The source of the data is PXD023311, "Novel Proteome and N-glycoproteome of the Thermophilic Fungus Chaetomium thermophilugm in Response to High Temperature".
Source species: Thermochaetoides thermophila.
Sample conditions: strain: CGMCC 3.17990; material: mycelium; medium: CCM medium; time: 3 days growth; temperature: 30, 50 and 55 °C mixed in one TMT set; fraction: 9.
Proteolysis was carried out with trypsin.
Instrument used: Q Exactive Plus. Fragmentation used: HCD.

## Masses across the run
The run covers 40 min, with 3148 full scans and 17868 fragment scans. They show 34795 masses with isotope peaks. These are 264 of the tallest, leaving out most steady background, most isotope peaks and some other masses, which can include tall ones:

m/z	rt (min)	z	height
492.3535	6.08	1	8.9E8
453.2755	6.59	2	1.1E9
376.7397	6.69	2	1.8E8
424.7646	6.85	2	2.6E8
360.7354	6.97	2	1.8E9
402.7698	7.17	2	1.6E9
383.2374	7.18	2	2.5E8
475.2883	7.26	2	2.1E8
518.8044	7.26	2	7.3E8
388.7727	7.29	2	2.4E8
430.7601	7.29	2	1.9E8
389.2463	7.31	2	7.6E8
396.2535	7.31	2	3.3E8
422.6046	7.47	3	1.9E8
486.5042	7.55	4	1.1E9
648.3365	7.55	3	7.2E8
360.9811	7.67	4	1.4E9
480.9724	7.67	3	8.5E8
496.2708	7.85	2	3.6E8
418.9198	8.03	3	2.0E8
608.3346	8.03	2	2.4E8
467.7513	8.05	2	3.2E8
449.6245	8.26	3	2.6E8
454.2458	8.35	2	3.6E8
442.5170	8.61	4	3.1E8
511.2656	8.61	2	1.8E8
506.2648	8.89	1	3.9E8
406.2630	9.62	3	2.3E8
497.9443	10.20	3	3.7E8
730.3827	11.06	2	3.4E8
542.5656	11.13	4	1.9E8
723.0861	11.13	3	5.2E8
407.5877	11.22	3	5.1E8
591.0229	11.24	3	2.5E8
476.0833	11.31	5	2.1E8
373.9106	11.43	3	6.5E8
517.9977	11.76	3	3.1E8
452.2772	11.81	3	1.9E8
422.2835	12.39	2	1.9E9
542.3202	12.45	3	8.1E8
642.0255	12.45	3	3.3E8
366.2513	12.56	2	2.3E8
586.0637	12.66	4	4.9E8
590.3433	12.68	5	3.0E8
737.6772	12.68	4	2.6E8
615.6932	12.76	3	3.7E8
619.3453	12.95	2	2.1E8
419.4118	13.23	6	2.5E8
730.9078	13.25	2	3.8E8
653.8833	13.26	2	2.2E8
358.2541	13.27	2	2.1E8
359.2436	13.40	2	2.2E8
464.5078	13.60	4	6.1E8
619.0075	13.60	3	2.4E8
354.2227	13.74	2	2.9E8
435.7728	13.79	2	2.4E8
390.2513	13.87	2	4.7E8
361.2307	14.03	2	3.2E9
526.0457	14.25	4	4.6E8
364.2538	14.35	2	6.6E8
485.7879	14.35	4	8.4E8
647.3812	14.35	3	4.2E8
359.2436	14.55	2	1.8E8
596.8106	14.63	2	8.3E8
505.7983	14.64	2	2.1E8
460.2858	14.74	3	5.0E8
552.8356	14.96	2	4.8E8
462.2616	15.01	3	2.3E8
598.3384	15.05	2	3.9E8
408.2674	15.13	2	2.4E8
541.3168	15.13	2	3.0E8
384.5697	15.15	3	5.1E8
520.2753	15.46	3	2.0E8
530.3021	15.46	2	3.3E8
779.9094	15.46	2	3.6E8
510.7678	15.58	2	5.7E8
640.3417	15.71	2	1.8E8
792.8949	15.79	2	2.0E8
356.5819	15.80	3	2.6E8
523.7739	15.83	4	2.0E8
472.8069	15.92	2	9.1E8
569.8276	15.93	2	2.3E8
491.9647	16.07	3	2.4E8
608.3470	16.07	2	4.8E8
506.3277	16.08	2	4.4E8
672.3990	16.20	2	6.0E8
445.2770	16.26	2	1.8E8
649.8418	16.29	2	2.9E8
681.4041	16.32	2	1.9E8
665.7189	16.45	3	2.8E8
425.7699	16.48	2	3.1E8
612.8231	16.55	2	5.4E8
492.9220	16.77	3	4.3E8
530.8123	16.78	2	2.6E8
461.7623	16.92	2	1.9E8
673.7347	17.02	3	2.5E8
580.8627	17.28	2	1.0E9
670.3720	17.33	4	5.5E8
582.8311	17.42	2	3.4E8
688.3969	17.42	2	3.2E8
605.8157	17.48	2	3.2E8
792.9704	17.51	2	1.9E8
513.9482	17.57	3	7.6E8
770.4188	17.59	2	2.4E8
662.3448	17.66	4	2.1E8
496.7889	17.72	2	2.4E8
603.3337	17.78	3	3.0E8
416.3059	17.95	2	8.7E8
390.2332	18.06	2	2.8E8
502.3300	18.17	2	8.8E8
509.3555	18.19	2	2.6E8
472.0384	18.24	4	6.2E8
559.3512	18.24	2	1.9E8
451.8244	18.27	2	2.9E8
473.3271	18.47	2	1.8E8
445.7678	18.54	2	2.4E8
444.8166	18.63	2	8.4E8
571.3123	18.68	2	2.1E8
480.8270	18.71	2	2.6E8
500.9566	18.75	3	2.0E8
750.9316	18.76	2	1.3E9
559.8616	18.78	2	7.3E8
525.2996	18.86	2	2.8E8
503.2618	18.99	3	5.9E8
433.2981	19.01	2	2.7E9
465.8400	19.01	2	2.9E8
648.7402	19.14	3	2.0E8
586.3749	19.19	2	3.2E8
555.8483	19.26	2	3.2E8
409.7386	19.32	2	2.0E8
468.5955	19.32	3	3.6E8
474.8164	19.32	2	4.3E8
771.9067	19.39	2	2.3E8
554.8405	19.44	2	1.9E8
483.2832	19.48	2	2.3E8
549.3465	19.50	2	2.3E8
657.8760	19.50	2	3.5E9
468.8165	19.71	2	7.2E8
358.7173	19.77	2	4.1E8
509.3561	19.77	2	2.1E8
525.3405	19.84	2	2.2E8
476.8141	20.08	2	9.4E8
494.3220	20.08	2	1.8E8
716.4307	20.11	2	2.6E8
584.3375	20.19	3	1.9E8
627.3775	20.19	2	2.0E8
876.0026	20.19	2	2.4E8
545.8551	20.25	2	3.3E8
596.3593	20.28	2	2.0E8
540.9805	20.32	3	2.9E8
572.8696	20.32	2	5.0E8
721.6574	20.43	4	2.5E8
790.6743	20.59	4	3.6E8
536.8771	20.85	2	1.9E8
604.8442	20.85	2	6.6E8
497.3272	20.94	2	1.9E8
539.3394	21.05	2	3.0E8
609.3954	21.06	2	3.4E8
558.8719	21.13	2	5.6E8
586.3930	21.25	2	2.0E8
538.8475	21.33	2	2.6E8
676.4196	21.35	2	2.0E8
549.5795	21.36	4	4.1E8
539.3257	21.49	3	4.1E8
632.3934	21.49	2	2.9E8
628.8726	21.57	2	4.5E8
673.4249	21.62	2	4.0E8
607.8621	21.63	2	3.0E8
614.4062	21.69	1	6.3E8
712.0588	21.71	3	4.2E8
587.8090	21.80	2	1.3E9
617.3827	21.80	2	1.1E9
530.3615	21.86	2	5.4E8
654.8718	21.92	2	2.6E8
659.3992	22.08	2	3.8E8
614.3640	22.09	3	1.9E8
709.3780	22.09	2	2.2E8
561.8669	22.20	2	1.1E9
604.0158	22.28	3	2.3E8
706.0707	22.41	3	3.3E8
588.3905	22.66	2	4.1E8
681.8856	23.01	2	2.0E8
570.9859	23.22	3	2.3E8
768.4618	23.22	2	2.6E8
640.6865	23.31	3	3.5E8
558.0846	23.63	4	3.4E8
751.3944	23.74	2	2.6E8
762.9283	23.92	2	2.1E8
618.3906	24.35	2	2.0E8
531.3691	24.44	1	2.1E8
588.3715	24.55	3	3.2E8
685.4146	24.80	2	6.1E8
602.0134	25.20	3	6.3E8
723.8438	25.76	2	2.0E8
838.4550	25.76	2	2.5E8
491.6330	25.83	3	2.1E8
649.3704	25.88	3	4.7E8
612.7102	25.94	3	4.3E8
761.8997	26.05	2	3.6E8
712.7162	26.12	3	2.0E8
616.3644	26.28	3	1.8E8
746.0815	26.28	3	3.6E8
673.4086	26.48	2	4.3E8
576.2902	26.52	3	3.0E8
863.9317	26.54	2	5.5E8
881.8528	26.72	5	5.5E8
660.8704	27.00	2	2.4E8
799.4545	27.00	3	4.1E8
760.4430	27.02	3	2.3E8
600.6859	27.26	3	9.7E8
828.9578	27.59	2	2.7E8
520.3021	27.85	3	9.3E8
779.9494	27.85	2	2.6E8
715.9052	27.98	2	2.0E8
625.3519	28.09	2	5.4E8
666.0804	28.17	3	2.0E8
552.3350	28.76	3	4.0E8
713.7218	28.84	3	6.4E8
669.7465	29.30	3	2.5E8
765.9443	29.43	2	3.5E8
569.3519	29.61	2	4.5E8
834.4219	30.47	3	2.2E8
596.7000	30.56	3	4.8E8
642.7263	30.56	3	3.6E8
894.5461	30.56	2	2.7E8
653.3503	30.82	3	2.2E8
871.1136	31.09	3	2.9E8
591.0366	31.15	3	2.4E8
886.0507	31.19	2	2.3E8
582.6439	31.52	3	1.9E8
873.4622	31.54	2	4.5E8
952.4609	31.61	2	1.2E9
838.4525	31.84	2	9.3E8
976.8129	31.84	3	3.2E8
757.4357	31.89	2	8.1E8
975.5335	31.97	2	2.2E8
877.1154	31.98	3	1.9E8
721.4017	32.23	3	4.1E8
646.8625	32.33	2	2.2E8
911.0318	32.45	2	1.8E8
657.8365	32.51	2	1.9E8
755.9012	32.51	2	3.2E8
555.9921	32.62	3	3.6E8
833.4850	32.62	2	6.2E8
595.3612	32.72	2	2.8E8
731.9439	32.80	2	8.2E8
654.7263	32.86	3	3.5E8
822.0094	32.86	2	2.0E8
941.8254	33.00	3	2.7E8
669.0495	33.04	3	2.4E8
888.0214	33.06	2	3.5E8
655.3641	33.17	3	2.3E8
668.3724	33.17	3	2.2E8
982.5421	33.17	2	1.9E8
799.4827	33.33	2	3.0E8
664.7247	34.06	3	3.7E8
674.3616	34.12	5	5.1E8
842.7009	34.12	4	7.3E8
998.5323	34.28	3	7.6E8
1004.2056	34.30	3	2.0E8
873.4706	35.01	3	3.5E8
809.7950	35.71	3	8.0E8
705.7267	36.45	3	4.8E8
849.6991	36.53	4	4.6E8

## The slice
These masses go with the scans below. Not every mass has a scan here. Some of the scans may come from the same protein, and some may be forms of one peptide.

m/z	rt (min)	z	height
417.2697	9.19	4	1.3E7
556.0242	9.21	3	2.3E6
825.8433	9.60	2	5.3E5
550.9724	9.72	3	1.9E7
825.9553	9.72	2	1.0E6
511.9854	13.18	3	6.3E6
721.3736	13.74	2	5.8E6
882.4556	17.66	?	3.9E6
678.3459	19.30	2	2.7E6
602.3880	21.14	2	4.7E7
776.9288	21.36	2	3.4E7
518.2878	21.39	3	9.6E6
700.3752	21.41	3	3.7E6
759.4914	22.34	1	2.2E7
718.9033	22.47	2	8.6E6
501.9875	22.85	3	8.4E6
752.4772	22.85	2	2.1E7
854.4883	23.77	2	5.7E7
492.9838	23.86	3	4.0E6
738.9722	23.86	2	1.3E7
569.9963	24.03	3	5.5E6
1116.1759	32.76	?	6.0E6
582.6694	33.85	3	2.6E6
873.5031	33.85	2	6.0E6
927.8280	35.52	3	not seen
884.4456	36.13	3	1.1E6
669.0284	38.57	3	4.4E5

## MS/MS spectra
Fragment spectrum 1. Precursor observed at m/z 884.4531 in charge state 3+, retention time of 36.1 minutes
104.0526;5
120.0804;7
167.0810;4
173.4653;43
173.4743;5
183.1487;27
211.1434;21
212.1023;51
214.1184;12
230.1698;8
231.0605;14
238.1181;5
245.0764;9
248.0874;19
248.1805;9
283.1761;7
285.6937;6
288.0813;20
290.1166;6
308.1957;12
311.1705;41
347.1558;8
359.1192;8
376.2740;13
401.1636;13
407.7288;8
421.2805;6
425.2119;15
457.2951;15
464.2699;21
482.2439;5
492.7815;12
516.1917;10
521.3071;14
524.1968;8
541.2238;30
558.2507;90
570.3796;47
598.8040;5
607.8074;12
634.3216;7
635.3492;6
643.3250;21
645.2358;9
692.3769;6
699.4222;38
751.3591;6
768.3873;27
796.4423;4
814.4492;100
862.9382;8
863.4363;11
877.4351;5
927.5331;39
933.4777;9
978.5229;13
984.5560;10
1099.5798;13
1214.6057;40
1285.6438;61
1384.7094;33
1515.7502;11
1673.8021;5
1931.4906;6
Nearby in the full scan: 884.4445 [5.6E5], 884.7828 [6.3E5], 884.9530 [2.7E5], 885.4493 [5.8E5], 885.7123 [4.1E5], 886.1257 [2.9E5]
Explained peaks: 104.0526 imm. M, 183.1487 internal PI-CO, 211.1434 internal PI, 212.1023 internal PN, 214.1184 internal NV, 230.1698 cleaved tag, 231.0605 y2-NH3, 245.0764 internal ED, 248.0874 y2, 288.0813 internal GDD, 290.1166 internal MGT, 308.1957 internal PIP, 311.1705 internal PNV, 347.1558 y3, 359.1192 internal GDDA, 401.1636 internal DLGD, 421.2805 internal PIPI, 425.2119 internal PNVN, 457.2951 b2, 521.3071 internal PIPNV, 541.2238 y5-NH3, 558.2507 y5, 570.3796 b3, 635.3492 internal PIPNVN, 699.4222 b4, 751.3591 y7-NH3, 768.3873 y7, 796.4423 b5-H2O, 814.4492 b5, 927.5331 b6, 978.5229 y9, 984.5560 b7, 1099.5798 b8, 1214.6057 b9, 1285.6438 b10, 1384.7094 b11, 1515.7502 b12
Proposed peptide: (+229.16)-NLIEDLGDDAVMGTPIPIPNVND (0.99)

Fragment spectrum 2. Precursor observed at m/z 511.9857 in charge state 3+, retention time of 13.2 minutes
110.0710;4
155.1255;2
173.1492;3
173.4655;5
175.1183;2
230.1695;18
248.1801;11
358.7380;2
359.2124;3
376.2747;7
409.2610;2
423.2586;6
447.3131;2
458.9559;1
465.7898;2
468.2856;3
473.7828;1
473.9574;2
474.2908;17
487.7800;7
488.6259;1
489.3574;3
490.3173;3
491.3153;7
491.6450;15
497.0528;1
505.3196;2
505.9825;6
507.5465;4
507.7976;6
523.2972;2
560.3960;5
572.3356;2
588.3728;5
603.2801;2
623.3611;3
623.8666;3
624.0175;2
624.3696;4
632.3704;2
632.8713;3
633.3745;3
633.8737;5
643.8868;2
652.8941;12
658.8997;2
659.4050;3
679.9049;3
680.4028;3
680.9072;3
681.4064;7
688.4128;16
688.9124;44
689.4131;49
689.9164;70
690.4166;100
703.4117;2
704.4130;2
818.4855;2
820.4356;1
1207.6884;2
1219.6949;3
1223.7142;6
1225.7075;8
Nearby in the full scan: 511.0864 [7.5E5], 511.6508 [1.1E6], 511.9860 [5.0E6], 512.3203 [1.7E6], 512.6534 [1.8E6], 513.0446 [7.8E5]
Explained peaks: 230.1695 cleaved tag, 358.7380 b2++, 359.2124 b1, 423.2586 b3++, 487.7800 b4++, 489.3574 y2, 505.9825 precursor-H2O+++, 523.2972 b5++, 560.3960 y3, 588.3728 y6++, 818.4855 y5
Proposed peptide: (+229.16)-EK(+229.16)EEAK(+229.16)L (0.55); or something unlisted (0.45)

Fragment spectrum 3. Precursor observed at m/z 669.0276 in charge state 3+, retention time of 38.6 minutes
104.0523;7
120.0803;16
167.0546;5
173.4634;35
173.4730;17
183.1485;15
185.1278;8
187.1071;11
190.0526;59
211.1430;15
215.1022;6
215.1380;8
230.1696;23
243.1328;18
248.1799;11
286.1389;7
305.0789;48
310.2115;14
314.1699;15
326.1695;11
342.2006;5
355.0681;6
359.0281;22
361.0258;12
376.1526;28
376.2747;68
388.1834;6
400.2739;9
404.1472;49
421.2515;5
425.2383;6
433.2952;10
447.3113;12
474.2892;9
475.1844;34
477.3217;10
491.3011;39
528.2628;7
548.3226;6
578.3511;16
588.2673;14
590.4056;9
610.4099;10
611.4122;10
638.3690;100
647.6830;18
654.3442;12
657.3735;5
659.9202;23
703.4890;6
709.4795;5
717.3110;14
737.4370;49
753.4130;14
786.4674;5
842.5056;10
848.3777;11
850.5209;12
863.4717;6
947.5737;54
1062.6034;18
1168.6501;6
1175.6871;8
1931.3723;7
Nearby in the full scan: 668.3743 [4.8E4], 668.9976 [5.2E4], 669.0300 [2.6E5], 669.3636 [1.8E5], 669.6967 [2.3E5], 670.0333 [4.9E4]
Explained peaks: 104.0523 imm. M, 120.0803 imm. F, 183.1485 internal PL-CO, 185.1278 internal AL, 187.1071 internal DV-CO, 190.0526 b1, 211.1430 internal PL, 215.1022 internal DV, 215.1380 internal LE-CO, 230.1696 cleaved tag, 243.1328 internal LE, 286.1389 internal DVA, 305.0789 b2, 310.2115 internal PLV, 314.1699 internal ALE, 326.1695 internal LDP, 342.2006 internal ILD, 376.1526 a3, 376.2747 y1, 404.1472 b3, 425.2383 internal DPLV, 474.2892 y6++, 475.1844 b4, 491.3011 y2, 588.2673 b5, 638.3690 y3, 717.3110 b6, 737.4370 y4, 850.5209 y5, 947.5737 y6, 1062.6034 y7, 1175.6871 y8
Proposed peptide: (+42.01)-M(+15.99)DVALEILDPLVFDK(+229.16) (0.99)

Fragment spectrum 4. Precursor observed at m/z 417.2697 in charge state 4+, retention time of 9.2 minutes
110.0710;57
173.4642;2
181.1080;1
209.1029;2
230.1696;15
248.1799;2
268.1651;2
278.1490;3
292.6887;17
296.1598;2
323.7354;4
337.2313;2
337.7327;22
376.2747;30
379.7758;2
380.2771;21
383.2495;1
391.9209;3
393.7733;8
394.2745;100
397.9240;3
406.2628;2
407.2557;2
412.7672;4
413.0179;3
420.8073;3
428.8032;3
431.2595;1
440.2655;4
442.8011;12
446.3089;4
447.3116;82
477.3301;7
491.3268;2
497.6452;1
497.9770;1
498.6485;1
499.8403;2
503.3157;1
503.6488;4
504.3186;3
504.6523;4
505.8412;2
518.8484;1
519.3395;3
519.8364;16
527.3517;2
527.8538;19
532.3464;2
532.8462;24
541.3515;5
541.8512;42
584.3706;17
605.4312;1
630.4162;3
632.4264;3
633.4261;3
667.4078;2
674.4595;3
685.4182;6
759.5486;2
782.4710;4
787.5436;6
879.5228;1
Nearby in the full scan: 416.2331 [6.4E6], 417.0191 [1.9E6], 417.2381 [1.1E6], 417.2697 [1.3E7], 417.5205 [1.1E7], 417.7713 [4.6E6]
Explained peaks: 110.0710 imm. H, 181.1080 internal HA-CO, 209.1029 internal HA, 230.1696 cleaved tag, 278.1490 internal PPT-H2O, 292.6887 y3++, 296.1598 internal PPT, 337.7327 b2++, 376.2747 y1, 394.2745 b3++, 407.2557 b7+++, 412.7672 precursor-H2O++++, 413.0179 precursor-NH3++++, 431.2595 y6-H2O++, 440.2655 y6++, 442.8011 b4++, 447.3116 y2, 491.3268 b5++, 532.8462 b6-H2O++, 541.8512 b6++, 584.3706 y3, 667.4078 y4-H2O, 674.4595 b2, 685.4182 y4, 759.5486 a3, 782.4710 y5, 787.5436 b3, 879.5228 y6
Proposed peptide: (+229.16)-SK(+229.16)LPPTHAK(+229.16) (0.99)

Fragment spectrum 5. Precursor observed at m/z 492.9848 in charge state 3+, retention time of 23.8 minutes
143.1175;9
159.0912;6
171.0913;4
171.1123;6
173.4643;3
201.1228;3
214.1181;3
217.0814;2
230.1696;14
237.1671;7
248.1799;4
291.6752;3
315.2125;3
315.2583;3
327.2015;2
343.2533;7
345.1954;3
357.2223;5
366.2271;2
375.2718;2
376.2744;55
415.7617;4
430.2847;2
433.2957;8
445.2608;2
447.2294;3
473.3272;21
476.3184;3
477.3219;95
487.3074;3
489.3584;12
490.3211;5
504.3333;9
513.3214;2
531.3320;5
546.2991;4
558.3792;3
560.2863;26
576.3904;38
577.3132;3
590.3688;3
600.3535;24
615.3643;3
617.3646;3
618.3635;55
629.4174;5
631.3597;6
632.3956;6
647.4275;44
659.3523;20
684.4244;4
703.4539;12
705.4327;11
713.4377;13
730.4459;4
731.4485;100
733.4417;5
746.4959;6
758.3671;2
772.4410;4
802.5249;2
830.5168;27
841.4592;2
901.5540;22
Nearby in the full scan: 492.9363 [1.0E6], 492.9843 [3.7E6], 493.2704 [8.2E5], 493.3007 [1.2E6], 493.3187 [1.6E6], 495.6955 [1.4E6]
Explained peaks: 143.1175 internal VA-CO, 171.1123 internal VA, 201.1228 internal SL, 230.1696 cleaved tag, 315.2125 y4-H2O++, 315.2583 a1, 343.2533 b1, 376.2744 y1, 430.2847 b2, 477.3219 y2, 487.3074 precursor-NH3+++, 513.3214 b3-H2O, 531.3320 b3, 558.3792 y3-H2O, 576.3904 y3, 590.3688 a4, 600.3535 b4-H2O, 618.3635 b4, 629.4174 y4-H2O, 647.4275 y4, 703.4539 a5, 713.4377 b5-H2O, 731.4485 b5, 746.4959 y5, 802.5249 a6, 830.5168 b6, 901.5540 b7
Proposed peptide: (+229.16)-ISTSLVAVTK(+229.16) (0.99)

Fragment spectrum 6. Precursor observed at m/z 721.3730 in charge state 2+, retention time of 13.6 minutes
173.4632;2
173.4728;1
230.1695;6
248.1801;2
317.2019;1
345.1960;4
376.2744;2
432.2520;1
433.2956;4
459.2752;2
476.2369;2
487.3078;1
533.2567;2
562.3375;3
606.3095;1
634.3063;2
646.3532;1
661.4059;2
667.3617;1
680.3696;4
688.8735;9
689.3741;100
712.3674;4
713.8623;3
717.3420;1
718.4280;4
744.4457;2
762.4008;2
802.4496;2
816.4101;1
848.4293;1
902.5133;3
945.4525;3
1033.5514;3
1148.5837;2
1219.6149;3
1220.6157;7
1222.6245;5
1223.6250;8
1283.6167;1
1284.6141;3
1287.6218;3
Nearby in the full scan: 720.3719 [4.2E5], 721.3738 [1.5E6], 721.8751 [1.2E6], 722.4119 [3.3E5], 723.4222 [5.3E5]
Explained peaks: 230.1695 cleaved tag, 317.2019 a1, 345.1960 b1, 376.2744 y1, 433.2956 y2, 476.2369 b2, 533.2567 b3, 562.3375 y3, 606.3095 a4, 634.3063 b4, 661.4059 y4, 689.3741 precursor-CH4SO++, 712.3674 precursor-H2O++, 717.3420 b5-CH4SO, 744.4457 y5-CH4SO, 816.4101 b6-CH4SO, 902.5133 y7-CH4SO, 945.4525 b7-CH4SO, 1033.5514 y8-CH4SO
Proposed peptide: (+229.16)-DMGTM(+15.99)VEGK(+229.16) (0.90)

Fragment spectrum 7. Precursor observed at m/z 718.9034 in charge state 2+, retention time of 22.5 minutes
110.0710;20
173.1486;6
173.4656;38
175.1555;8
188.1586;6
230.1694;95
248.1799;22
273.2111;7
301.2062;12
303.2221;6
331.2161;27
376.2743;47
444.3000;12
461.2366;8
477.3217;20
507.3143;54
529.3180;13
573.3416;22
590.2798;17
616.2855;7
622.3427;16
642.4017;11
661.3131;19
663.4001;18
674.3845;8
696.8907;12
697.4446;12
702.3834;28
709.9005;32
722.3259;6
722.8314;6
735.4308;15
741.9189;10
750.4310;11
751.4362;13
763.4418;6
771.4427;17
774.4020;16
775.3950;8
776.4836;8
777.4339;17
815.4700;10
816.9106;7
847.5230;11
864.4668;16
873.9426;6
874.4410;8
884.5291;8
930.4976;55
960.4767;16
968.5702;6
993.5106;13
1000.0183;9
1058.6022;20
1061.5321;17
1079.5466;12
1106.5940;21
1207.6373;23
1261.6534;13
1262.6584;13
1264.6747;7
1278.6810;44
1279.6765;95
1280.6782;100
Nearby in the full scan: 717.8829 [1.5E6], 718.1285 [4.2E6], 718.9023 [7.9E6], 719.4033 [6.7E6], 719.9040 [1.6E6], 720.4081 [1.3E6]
Explained peaks: 230.1694 cleaved tag, 303.2221 a1, 331.2161 b1, 376.2743 y1, 444.3000 b2, 507.3143 y2, 573.3416 b3, 622.3427 y3, 702.3834 b4, 709.9005 precursor-H2O++, 735.4308 y4, 815.4700 b5, 864.4668 y5, 930.4976 b6, 993.5106 y6, 1061.5321 b7, 1106.5940 y7
Proposed peptide: (+229.16)-TLEEIDMK(+229.16) (0.99)

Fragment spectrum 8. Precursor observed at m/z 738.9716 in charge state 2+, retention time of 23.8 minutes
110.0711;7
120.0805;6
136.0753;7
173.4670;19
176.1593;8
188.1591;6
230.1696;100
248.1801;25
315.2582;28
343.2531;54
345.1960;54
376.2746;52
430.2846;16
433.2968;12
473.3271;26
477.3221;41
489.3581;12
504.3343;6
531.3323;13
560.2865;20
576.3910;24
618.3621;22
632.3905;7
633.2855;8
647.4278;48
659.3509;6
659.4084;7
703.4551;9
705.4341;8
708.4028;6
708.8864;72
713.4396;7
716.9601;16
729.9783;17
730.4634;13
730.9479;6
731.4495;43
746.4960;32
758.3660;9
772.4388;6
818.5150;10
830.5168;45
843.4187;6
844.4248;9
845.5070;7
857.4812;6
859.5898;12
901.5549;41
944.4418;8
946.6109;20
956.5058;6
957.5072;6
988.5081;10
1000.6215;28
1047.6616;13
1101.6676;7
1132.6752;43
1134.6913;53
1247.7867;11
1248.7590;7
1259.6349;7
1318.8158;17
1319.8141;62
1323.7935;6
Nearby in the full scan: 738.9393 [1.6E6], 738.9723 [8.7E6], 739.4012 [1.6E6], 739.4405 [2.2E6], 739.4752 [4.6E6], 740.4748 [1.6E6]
Same neutral mass as scan 5, at another charge and at about the same time. Recurring here: scan 5's b5, b6, b7, y1, y2, y3, y4 and y5.
Explained peaks: 230.1696 cleaved tag, 315.2582 a1, 343.2531 b1, 376.2746 y1, 430.2846 b2, 477.3221 y2, 531.3323 b3, 576.3910 y3, 618.3621 b4, 647.4278 y4, 703.4551 a5, 713.4396 b5-H2O, 730.4634 precursor-NH3++, 731.4495 b5, 746.4960 y5, 830.5168 b6, 901.5549 b7, 946.6109 y7, 1000.6215 b8, 1047.6616 y8, 1101.6676 b9, 1134.6913 y9
Proposed peptide: (+229.16)-ISTSLVAVTK(+229.16) (0.99)

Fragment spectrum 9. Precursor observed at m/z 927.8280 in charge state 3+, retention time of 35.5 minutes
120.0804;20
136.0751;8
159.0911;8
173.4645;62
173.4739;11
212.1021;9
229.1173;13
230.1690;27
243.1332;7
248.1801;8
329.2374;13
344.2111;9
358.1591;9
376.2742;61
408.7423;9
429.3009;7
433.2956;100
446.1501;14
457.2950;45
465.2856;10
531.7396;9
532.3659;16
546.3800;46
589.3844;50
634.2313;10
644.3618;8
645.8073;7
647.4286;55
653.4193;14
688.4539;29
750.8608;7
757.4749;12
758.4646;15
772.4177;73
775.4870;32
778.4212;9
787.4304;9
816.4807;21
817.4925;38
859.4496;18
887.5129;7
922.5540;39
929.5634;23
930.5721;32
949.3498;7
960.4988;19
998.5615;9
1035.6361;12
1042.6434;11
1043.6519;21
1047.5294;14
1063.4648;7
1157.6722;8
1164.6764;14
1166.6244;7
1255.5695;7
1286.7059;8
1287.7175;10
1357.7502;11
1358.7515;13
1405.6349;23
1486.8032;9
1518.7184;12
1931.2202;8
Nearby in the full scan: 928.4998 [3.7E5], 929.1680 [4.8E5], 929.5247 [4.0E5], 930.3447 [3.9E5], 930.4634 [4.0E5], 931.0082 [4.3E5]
Explained peaks: 120.0804 imm. F, 159.0911 imm. W, 229.1173 internal DL, 230.1690 cleaved tag, 243.1332 internal EL, 344.2111 b1, 358.1591 internal EDL, 376.2742 y1, 429.3009 a2, 433.2956 y2, 446.1501 internal SNED, 457.2950 b2, 546.3800 y3, 647.4286 y4, 757.4749 y5-H2O, 758.4646 y5-NH3, 772.4177 b4, 775.4870 y5, 859.4496 b5, 922.5540 y6, 960.4988 b6, 1035.6361 y7, 1047.5294 b7, 1164.6764 y8, 1405.6349 b10, 1518.7184 b11
Proposed peptide: (+229.16)-NLPW(+31.99)STSNEDLVELFQTIGK(+229.16) (0.90)

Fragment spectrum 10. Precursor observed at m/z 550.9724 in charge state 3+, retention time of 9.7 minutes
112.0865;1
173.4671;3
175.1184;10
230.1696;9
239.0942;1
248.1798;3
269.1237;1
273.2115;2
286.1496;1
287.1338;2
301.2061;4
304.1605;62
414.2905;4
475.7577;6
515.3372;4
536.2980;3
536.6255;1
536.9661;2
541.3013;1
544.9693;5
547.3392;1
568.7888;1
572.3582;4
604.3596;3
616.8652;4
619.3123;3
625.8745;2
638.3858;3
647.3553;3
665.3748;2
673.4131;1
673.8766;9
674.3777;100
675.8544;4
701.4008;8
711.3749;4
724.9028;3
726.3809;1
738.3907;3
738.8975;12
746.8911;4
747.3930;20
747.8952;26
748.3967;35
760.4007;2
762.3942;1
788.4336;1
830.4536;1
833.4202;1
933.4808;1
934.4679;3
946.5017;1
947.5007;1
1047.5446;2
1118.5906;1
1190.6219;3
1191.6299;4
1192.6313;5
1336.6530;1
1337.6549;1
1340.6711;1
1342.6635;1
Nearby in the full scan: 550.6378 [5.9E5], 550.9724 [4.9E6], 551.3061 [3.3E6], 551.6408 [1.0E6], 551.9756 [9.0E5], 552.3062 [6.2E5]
Explained peaks: 112.0865 imm. R-NH3, 175.1184 y1, 230.1696 cleaved tag, 273.2115 a1, 286.1496 y2-H2O, 287.1338 y2-NH3, 301.2061 b1, 304.1605 y2, 414.2905 b2, 475.7577 y6++, 515.3372 b3, 544.9693 precursor-H2O+++, 568.7888 y8++, 572.3582 b4, 616.8652 b8++, 619.3123 y9++, 647.3553 internal SSK(+229.16)D, 665.3748 b9-H2O++, 674.3777 b9++, 675.8544 y10++, 701.4008 b5, 738.8975 b10++, 788.4336 b6, 933.4808 y6-NH3
Proposed peptide: (+229.16)-ALTGESSK(+229.16)DER (0.99)

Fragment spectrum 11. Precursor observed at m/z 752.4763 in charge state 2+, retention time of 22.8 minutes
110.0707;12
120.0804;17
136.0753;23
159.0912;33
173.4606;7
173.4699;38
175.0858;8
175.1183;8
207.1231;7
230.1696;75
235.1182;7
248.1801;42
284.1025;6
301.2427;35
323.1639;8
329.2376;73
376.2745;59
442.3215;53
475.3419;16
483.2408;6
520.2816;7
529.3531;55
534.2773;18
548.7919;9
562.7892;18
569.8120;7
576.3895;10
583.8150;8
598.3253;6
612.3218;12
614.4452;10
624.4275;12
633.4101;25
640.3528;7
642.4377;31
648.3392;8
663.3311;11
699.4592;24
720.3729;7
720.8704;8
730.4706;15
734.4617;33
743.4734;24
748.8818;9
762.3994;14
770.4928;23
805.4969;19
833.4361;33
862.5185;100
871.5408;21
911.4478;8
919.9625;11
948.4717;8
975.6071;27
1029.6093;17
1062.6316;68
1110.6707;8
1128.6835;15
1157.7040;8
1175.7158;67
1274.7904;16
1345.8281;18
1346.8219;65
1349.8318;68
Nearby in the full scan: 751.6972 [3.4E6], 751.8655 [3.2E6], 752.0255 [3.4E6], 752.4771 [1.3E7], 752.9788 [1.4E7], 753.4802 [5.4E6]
Explained peaks: 230.1696 cleaved tag, 301.2427 a1, 329.2376 b1, 376.2745 y1, 442.3215 b2, 475.3419 y2, 529.3531 b3, 576.3895 y3, 614.4452 a4, 624.4275 b4-H2O, 633.4101 y4, 642.4377 b4, 699.4592 b5, 734.4617 y5, 743.4734 precursor-H2O++, 770.4928 b6, 805.4969 y6, 862.5185 y7, 871.5408 b7, 975.6071 y8, 1029.6093 b9, 1062.6316 y9, 1110.6707 b10-H2O, 1128.6835 b10, 1157.7040 y10-H2O, 1175.7158 y10
Proposed peptide: (+229.16)-VLSIGATGTVK(+229.16) (0.99)

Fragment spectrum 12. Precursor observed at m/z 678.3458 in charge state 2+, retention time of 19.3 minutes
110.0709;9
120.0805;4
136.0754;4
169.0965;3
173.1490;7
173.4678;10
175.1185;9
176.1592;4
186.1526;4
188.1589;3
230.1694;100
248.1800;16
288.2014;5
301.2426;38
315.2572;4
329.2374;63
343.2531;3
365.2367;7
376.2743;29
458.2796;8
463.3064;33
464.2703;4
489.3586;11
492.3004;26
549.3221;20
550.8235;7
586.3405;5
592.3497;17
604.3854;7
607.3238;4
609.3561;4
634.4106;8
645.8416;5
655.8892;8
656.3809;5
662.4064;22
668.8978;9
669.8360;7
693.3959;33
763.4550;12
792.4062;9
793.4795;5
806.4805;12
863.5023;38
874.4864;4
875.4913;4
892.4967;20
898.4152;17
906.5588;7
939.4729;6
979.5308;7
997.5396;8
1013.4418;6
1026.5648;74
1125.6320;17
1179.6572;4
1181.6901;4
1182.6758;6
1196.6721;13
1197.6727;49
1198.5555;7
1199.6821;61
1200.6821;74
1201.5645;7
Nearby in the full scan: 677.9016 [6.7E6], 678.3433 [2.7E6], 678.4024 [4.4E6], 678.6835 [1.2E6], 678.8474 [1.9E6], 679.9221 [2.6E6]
Explained peaks: 120.0805 imm. F, 136.0754 imm. Y, 175.1185 y1, 230.1694 cleaved tag, 315.2572 a1, 343.2531 b1, 458.2796 b2, 669.8360 precursor-NH3++, 792.4062 b5, 898.4152 y7, 939.4729 b6, 1013.4418 y8
Proposed peptide: (+229.16)-LN(+0.98)GYNFQNR (0.55); or something unlisted (0.45)

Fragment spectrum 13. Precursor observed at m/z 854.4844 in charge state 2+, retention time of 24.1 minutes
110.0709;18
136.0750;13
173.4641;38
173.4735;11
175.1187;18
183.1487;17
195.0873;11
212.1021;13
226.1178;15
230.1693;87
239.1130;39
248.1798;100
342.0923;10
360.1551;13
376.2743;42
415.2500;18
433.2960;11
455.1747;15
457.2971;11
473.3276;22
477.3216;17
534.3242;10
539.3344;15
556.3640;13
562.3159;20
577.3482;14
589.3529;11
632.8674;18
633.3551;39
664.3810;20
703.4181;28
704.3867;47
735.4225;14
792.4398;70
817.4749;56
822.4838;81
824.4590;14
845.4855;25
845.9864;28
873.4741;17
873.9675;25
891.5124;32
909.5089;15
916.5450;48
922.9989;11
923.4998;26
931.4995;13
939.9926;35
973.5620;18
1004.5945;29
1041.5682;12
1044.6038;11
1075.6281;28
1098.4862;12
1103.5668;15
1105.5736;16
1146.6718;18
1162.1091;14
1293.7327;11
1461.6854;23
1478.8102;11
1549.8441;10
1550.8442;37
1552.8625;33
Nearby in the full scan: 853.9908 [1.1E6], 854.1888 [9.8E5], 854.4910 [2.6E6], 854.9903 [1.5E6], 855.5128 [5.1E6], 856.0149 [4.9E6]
Explained peaks: 230.1693 cleaved tag, 376.2743 y1, 415.2500 b2, 433.2960 y2, 534.3242 a3, 562.3159 b3, 577.3482 y4, 633.3551 b4, 664.3810 y5, 704.3867 b5, 735.4225 y6, 792.4398 y7, 817.4749 b6, 845.4855 precursor-H2O++, 845.9864 precursor-NH3++, 891.5124 y8, 916.5450 b7, 973.5620 b8, 1004.5945 y9, 1044.6038 b9, 1075.6281 y10, 1146.6718 y11, 1293.7327 y12
Proposed peptide: (+229.16)-GQFAALVGASGSGK(+229.16) (0.90)

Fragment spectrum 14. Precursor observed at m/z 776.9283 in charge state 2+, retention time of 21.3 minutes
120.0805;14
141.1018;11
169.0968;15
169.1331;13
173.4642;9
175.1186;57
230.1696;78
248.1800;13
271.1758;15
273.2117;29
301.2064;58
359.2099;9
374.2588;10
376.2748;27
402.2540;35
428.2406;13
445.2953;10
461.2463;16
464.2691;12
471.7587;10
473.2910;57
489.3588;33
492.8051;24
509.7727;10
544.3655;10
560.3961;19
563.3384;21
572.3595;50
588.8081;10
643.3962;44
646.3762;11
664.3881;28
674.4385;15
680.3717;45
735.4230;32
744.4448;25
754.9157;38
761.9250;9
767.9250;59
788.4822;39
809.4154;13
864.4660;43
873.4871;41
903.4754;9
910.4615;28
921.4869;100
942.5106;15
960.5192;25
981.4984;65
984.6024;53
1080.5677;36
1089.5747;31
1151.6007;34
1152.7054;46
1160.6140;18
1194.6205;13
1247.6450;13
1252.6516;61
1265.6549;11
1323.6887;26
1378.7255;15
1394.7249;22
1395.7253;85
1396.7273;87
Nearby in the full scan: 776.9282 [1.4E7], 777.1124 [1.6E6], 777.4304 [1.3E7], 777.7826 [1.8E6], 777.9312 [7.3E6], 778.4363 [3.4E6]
Explained peaks: 120.0805 imm. F, 175.1186 y1, 230.1696 cleaved tag, 271.1758 y2-NH3, 273.2117 a1, 301.2064 b1, 374.2588 a2, 402.2540 b2, 445.2953 a3, 473.2910 b3, 544.3655 a4, 572.3595 b4, 643.3962 b5, 680.3717 y6, 744.4448 b6, 767.9250 precursor-H2O++, 809.4154 y7, 873.4871 b7, 910.4615 y8, 942.5106 b8-H2O, 960.5192 b8, 981.4984 y9, 1080.5677 y10, 1089.5747 b9-H2O, 1151.6007 y11, 1194.6205 b10, 1247.6450 b11-H2O, 1252.6516 y12, 1265.6549 b11
Proposed peptide: (+229.16)-ATAVATESFSAIR (0.99)

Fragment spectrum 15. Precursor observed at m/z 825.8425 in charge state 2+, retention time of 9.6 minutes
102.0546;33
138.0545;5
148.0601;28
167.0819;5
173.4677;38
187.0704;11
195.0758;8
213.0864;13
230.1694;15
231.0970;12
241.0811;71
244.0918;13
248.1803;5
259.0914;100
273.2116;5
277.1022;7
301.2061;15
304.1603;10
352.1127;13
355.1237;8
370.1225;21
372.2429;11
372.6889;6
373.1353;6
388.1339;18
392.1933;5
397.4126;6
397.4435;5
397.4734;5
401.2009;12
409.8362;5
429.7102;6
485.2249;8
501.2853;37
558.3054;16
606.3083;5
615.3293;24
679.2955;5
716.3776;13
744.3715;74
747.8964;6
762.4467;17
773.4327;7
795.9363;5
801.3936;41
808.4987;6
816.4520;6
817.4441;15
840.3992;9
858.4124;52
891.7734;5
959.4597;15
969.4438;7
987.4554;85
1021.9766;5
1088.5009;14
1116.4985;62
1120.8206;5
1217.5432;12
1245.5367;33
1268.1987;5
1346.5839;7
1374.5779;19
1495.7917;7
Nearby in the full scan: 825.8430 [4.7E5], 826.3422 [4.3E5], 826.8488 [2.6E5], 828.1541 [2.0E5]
Explained peaks: 102.0546 imm. E, 148.0601 y1, 187.0704 internal EG, 230.1694 cleaved tag, 244.0918 internal EGG, 259.0914 y2-H2O, 273.2116 a1, 277.1022 y2, 301.2061 b1, 372.2429 b2, 373.1353 internal EGGE, 388.1339 y3-H2O, 501.2853 b3, 558.3054 b4, 615.3293 b5, 716.3776 a6, 744.3715 b6, 801.3936 b7, 840.3992 b8-H2O, 858.4124 b8, 959.4597 a9, 969.4438 b9-H2O, 987.4554 b9, 1088.5009 a10, 1116.4985 b10, 1217.5432 a11, 1245.5367 b11, 1346.5839 a12, 1374.5779 b12
Proposed peptide: (+229.16)-AAEGGEGGEEEEEE (0.99)

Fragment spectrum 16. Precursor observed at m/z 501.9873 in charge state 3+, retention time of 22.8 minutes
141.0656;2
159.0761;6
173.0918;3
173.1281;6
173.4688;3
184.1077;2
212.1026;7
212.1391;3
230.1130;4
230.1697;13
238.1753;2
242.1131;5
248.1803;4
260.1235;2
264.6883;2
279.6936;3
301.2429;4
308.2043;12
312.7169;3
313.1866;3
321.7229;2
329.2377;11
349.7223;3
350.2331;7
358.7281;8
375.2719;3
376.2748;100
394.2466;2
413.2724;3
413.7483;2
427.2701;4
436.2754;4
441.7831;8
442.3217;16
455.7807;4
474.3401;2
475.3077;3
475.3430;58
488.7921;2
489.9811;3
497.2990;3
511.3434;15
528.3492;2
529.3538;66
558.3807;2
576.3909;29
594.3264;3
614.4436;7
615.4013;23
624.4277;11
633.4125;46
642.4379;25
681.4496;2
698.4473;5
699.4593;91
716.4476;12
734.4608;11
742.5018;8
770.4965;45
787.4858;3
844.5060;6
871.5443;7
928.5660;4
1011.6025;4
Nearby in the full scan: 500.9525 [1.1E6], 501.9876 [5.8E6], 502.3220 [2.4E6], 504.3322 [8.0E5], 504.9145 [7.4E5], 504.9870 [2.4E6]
The same neutral mass as scan 11, in a different charge state and at about the same time. The peaks in common include that scan's b5, b6, b7, y1, y2, y3, y4 and y5.
Explained peaks: 141.0656 internal TG-H2O, 159.0761 internal TG, 173.0918 internal AT, 212.1026 internal GAT-H2O, 230.1130 internal GAT, 230.1697 cleaved tag, 238.1753 y2++, 242.1131 internal TGT-H2O, 260.1235 internal TGT, 279.6936 y3-H2O++, 301.2429 a1, 308.2043 y4-H2O++, 329.2377 b1, 358.7281 y5-H2O++, 376.2748 y1, 394.2466 y6-H2O++, 442.3217 b2, 475.3430 y2, 511.3434 b3-H2O, 529.3538 b3, 558.3807 y3-H2O, 576.3909 y3, 614.4436 a4, 615.4013 y4-H2O, 624.4277 b4-H2O, 633.4125 y4, 642.4379 b4, 681.4496 b5-H2O, 699.4593 b5, 716.4476 y5-H2O, 734.4608 y5, 742.5018 a6, 770.4965 b6, 787.4858 y6-H2O, 844.5060 y7-H2O, 871.5443 b7, 928.5660 b8, 1011.6025 b9-H2O
Proposed peptide: (+229.16)-VLSIGATGTVK(+229.16) (0.99)

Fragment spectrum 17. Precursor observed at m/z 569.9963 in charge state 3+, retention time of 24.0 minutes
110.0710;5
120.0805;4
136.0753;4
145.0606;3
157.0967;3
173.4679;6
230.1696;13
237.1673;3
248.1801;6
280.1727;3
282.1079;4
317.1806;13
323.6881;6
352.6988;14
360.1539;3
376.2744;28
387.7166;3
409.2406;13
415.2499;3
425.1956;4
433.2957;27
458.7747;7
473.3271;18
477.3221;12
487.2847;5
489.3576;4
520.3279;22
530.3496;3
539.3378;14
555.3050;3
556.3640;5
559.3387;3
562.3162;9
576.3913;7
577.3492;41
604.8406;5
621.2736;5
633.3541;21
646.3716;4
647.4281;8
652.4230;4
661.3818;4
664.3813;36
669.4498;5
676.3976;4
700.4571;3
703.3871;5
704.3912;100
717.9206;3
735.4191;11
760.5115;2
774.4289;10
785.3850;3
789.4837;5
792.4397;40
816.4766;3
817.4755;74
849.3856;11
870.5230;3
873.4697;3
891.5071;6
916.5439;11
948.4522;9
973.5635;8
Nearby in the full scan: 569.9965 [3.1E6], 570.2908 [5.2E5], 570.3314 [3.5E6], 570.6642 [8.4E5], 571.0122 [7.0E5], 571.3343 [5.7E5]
Same neutral mass as scan 13, at another charge and at about the same time. Recurring here: that scan's b8, y1, y2, y4, y5, y6, y7 and y8.
Explained peaks: 120.0805 imm. F, 145.0606 internal SG, 157.0967 internal VG, 230.1696 cleaved tag, 280.1727 y4-H2O++, 323.6881 y5-H2O++, 376.2744 y1, 387.7166 y7-H2O++, 415.2499 b2, 433.2957 y2, 520.3279 y3, 559.3387 y4-H2O, 562.3162 b3, 577.3492 y4, 633.3541 b4, 646.3716 y5-H2O, 664.3813 y5, 676.3976 a5, 704.3912 b5, 735.4191 y6, 774.4289 y7-H2O, 789.4837 a6, 792.4397 y7, 817.4755 b6, 891.5071 y8, 916.5439 b7, 973.5635 b8
Proposed peptide: (+229.16)-GQFAALVGASGSGK(+229.16) (0.99)
Likely interfering peptide: (+229.16)-NIVLSGGSTLYK(+229.16) [z=3] - 539.3378 y2, 556.3640 b3, 652.4230 y3, 669.4498 b4, 870.5230 b7

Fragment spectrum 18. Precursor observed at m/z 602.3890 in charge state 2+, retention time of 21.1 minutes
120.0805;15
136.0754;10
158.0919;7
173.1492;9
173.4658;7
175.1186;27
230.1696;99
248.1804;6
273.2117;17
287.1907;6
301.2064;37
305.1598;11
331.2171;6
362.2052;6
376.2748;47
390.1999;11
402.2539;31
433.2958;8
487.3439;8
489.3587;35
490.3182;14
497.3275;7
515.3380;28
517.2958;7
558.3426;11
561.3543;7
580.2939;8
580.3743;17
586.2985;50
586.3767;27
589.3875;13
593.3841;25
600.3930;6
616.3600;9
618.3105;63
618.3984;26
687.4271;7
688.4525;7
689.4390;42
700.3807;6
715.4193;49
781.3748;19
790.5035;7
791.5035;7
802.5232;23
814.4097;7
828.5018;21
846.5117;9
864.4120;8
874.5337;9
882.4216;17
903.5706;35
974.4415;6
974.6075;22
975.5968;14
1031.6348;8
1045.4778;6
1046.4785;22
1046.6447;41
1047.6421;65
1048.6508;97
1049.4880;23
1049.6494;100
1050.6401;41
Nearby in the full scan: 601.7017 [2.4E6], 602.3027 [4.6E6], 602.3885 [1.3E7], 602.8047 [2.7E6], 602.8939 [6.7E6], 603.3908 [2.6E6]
Explained peaks: 230.1696 cleaved tag, 273.2117 a1, 301.2064 b1, 376.2748 y1, 402.2539 b2, 487.3439 a3, 489.3587 y2, 497.3275 b3-H2O, 515.3380 b3, 586.3767 b4, 593.3841 precursor-H2O++, 600.3930 y3-H2O, 618.3984 y3, 687.4271 a5, 689.4390 y4, 715.4193 b5, 802.5232 y5, 828.5018 b6, 903.5706 y6
Proposed peptide: (+229.16)-ATLAEIK(+229.16) (0.60); or (+229.16)-ATLAELK(+229.16) (0.35)
I/L variants: identical fragment masses.
Likely interfering peptide: (+229.16)-C(+57.02)LDYTFR [z=2] - 175.1186 y1, 586.2985 y4, 618.3105 b3, 781.3748 b4, 814.4097 y6, 882.4216 b5

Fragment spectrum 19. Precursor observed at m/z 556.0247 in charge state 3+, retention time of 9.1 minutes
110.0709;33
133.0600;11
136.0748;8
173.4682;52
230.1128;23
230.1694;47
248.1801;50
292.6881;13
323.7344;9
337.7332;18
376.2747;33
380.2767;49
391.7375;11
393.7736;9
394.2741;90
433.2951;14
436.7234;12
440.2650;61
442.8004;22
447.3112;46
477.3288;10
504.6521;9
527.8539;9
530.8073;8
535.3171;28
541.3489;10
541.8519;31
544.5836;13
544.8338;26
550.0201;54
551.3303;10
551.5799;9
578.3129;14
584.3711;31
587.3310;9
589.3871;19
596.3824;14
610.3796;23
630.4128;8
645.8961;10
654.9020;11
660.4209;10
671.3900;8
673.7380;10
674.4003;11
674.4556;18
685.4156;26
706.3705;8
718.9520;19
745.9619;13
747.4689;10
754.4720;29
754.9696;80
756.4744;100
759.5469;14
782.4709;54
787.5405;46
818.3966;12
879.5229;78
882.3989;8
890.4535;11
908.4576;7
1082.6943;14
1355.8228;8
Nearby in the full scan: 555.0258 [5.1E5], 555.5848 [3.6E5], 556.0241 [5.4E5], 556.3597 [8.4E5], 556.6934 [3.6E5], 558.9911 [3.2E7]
The same neutral mass as scan 4, at another charge and at about the same time. Shared peaks include that scan's y1, y2, y3, y3++, y4, y5, y6 and y6++.
Explained peaks: 110.0709 imm. H, 230.1694 cleaved tag, 292.6881 y3++, 337.7332 b2++, 376.2747 y1, 391.7375 y5++, 394.2741 b3++, 440.2650 y6++, 442.8004 b4++, 447.3112 y2, 541.8519 b6++, 550.0201 precursor-H2O+++, 584.3711 y3, 610.3796 b7++, 645.8961 b8++, 674.4556 b2, 685.4156 y4, 759.5469 a3, 782.4709 y5, 787.5405 b3, 879.5229 y6, 1082.6943 b6
Proposed peptide: (+229.16)-SK(+229.16)LPPTHAK(+229.16) (0.99)

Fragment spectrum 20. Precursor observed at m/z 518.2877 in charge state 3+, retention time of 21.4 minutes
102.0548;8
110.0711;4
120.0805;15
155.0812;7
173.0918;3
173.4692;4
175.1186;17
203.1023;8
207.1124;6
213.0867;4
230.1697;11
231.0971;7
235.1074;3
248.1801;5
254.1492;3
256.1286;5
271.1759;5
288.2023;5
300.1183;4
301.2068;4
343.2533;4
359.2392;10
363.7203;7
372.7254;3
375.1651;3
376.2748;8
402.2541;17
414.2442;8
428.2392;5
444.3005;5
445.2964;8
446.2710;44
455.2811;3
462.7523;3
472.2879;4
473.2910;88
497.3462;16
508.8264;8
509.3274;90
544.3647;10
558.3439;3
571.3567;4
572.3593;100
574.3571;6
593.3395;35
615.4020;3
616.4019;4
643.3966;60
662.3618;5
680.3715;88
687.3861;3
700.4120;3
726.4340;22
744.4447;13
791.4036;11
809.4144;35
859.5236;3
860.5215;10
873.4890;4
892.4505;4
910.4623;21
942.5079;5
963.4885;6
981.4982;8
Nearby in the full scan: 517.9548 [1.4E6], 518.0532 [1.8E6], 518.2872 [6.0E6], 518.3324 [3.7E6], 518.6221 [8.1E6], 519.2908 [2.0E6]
Same neutral mass as scan 14, in a different charge state and at about the same time. Shared peaks include scan 14's b5, b6, b7, y1, y6, y7, y8 and y9.
Explained peaks: 102.0548 imm. E, 120.0805 imm. F, 155.0812 internal TA-H2O, 173.0918 internal TA, 175.1186 y1, 203.1023 internal TE-CO, 207.1124 internal SF-CO, 213.0867 internal TE-H2O, 230.1697 cleaved tag, 231.0971 internal TE, 235.1074 internal SF, 271.1759 y2-NH3, 288.2023 y2, 301.2068 b1, 359.2392 y3, 402.2541 b2, 445.2964 a3, 446.2710 y4, 455.2811 b3-H2O, 473.2910 b3, 544.3647 a4, 572.3593 b4, 593.3395 y5, 615.4020 a5, 643.3966 b5, 662.3618 y6-H2O, 680.3715 y6, 726.4340 b6-H2O, 744.4447 b6, 791.4036 y7-H2O, 809.4144 y7, 873.4890 b7, 892.4505 y8-H2O, 910.4623 y8, 942.5079 b8-H2O, 963.4885 y9-H2O, 981.4982 y9
Proposed peptide: (+229.16)-ATAVATESFSAIR (0.99)

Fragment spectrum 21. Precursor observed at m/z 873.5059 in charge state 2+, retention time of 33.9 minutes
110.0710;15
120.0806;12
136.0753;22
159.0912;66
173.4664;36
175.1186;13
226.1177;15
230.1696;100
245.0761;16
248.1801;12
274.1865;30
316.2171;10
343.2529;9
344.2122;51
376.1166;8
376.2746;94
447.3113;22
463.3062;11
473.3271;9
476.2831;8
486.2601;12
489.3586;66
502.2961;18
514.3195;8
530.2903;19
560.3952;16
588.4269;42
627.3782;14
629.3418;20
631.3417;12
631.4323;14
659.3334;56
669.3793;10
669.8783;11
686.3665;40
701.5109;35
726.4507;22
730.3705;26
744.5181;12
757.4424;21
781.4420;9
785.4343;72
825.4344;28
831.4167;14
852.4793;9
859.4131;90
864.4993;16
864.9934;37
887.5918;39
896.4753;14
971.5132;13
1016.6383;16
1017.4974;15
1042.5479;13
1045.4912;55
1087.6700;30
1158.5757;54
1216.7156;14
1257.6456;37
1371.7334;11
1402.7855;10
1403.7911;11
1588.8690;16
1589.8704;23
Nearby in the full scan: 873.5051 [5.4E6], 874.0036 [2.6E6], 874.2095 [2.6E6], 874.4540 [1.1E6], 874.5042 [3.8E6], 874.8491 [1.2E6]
Explained peaks: 159.0912 imm. W, 230.1696 cleaved tag, 316.2171 a1, 344.2122 b1, 376.2746 y1, 489.3586 y2, 502.2961 a2, 530.2903 b2, 588.4269 y3, 631.3417 a3, 659.3334 b3, 701.5109 y4, 730.3705 b4, 831.4167 a5, 859.4131 b5, 864.4993 precursor-H2O++, 864.9934 precursor-NH3++, 887.5918 y5, 1016.6383 y6, 1017.4974 a6, 1045.4912 b6, 1087.6700 y7, 1158.5757 b7, 1216.7156 y8, 1257.6456 b8, 1402.7855 y9, 1403.7911 y9 iso1
Proposed peptide: (+229.16)-NWEAEWLVLK(+229.16) (0.90)

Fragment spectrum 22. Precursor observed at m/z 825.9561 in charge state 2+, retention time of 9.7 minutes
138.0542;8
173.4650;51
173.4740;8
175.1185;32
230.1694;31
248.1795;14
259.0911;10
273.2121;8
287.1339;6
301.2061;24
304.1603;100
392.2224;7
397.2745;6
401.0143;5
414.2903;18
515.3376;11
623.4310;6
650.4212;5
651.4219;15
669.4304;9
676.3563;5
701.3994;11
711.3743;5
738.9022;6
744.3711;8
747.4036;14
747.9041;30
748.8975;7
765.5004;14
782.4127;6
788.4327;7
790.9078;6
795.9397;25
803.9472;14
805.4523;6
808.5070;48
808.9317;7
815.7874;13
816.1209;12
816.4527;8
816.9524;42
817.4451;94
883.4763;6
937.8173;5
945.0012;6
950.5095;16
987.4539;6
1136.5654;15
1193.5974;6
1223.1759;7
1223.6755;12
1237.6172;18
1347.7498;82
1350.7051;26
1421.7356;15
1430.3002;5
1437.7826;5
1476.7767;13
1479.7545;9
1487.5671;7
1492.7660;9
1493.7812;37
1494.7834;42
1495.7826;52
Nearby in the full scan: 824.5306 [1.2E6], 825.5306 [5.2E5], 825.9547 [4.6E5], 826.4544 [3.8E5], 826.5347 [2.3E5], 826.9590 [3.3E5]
The same neutral mass as scan 10, in a different charge state and at about the same time. Shared peaks include scan 10's b1, b2, b3, b5, b6, b10++, y1 and y2.
Explained peaks: 175.1185 y1, 230.1694 cleaved tag, 273.2121 a1, 287.1339 y2-NH3, 301.2061 b1, 304.1603 y2, 414.2903 b2, 515.3376 b3, 701.3994 b5, 738.9022 b10++, 788.4327 b6, 816.9524 precursor-H2O++, 817.4451 precursor-NH3++, 950.5095 y6, 1136.5654 y8, 1237.6172 y9, 1347.7498 b9, 1350.7051 y10
Proposed peptide: (+229.16)-ALTGESSK(+229.16)DER (0.99)

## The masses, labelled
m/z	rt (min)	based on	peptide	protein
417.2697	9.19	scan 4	(+229.16)-SK(+229.16)LPPTHAK(+229.16)	Elongation factor 1-alpha (G0SAK6)
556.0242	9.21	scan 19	(+229.16)-SK(+229.16)LPPTHAK(+229.16)	Elongation factor 1-alpha (G0SAK6)
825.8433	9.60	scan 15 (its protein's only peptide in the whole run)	(+229.16)-AAEGGEGGEEEEEE	40S ribosomal protein s9-like protein (G0S0Z4) (rests on one peptide)
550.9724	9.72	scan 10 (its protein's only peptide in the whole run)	(+229.16)-ALTGESSK(+229.16)DER	DUF3824 domain-containing protein (G0S0G7) (rests on one peptide)
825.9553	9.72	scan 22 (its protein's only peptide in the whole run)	(+229.16)-ALTGESSK(+229.16)DER	DUF3824 domain-containing protein (G0S0G7) (rests on one peptide)
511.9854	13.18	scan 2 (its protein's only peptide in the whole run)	(+229.16)-EK(+229.16)EEAK(+229.16)L (uncertain)	Nudix hydrolase domain-containing protein (G0SI19), if the peptide is right (rests on one peptide)
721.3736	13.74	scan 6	(+229.16)-DMGTM(+15.99)VEGK(+229.16)	Elongation factor 1-alpha (G0SAK6)
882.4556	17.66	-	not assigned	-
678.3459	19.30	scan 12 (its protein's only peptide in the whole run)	(+229.16)-LN(+0.98)GYNFQNR (uncertain)	RRM domain-containing protein (G0SBR3), if the peptide is right (rests on one peptide)
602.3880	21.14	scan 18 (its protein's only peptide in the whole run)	(+229.16)-ATLAEIK(+229.16) (I or L uncertain)	T-complex protein 1 subunit epsilon (G0S918) (rests on one peptide)
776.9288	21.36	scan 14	(+229.16)-ATAVATESFSAIR	Uncharacterized protein (G0SCM9)
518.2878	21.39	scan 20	(+229.16)-ATAVATESFSAIR	Uncharacterized protein (G0SCM9)
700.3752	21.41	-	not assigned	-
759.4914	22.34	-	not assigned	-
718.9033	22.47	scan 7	(+229.16)-TLEEIDMK(+229.16)	Uncharacterized protein (G0SCM9)
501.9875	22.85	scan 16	(+229.16)-VLSIGATGTVK(+229.16)	Elongation factor 1-alpha (G0SAK6)
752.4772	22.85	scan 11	(+229.16)-VLSIGATGTVK(+229.16)	Elongation factor 1-alpha (G0SAK6)
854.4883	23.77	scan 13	(+229.16)-GQFAALVGASGSGK(+229.16)	Uncharacterized protein (G0SCM9)
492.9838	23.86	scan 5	(+229.16)-ISTSLVAVTK(+229.16)	Uncharacterized protein (G0SCM9)
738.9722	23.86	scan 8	(+229.16)-ISTSLVAVTK(+229.16)	Uncharacterized protein (G0SCM9)
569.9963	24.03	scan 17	(+229.16)-GQFAALVGASGSGK(+229.16)	Uncharacterized protein (G0SCM9)
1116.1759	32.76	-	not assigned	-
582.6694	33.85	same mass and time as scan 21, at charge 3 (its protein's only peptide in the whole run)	(+229.16)-NWEAEWLVLK(+229.16)	FAD-binding FR-type domain-containing protein (G0SGU8) (rests on one peptide)
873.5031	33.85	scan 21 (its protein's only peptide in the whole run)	(+229.16)-NWEAEWLVLK(+229.16)	FAD-binding FR-type domain-containing protein (G0SGU8) (rests on one peptide)
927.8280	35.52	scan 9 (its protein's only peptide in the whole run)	(+229.16)-NLPW(+31.99)STSNEDLVELFQTIGK(+229.16)	RRM domain-containing protein (G0SB16) (rests on one peptide)
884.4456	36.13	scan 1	(+229.16)-NLIEDLGDDAVMGTPIPIPNVND	E3 ubiquitin ligase complex SCF subunit (G0S6W5)
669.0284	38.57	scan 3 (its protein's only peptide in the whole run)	(+42.01)-M(+15.99)DVALEILDPLVFDK(+229.16)	Fatty acid hydroxylase domain-containing protein (G0S343) (rests on one peptide)

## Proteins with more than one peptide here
- Scans 4, 6, 11, 16 and 19: 3 peptides of Elongation factor 1-alpha (CTHT_0042620, G0SAK6, Chaetomium thermophilum). These scans cover residues 168-178, 529-537 and 658-666 of its 718 residues.
- Scans 5, 7, 8, 13, 14, 17 and 20: 4 peptides of Uncharacterized protein (CTHT_0057800, G0SCM9, Chaetomium thermophilum). These scans cover residues 257-269, 356-365, 510-517 and 1108-1121 of its 1323 residues.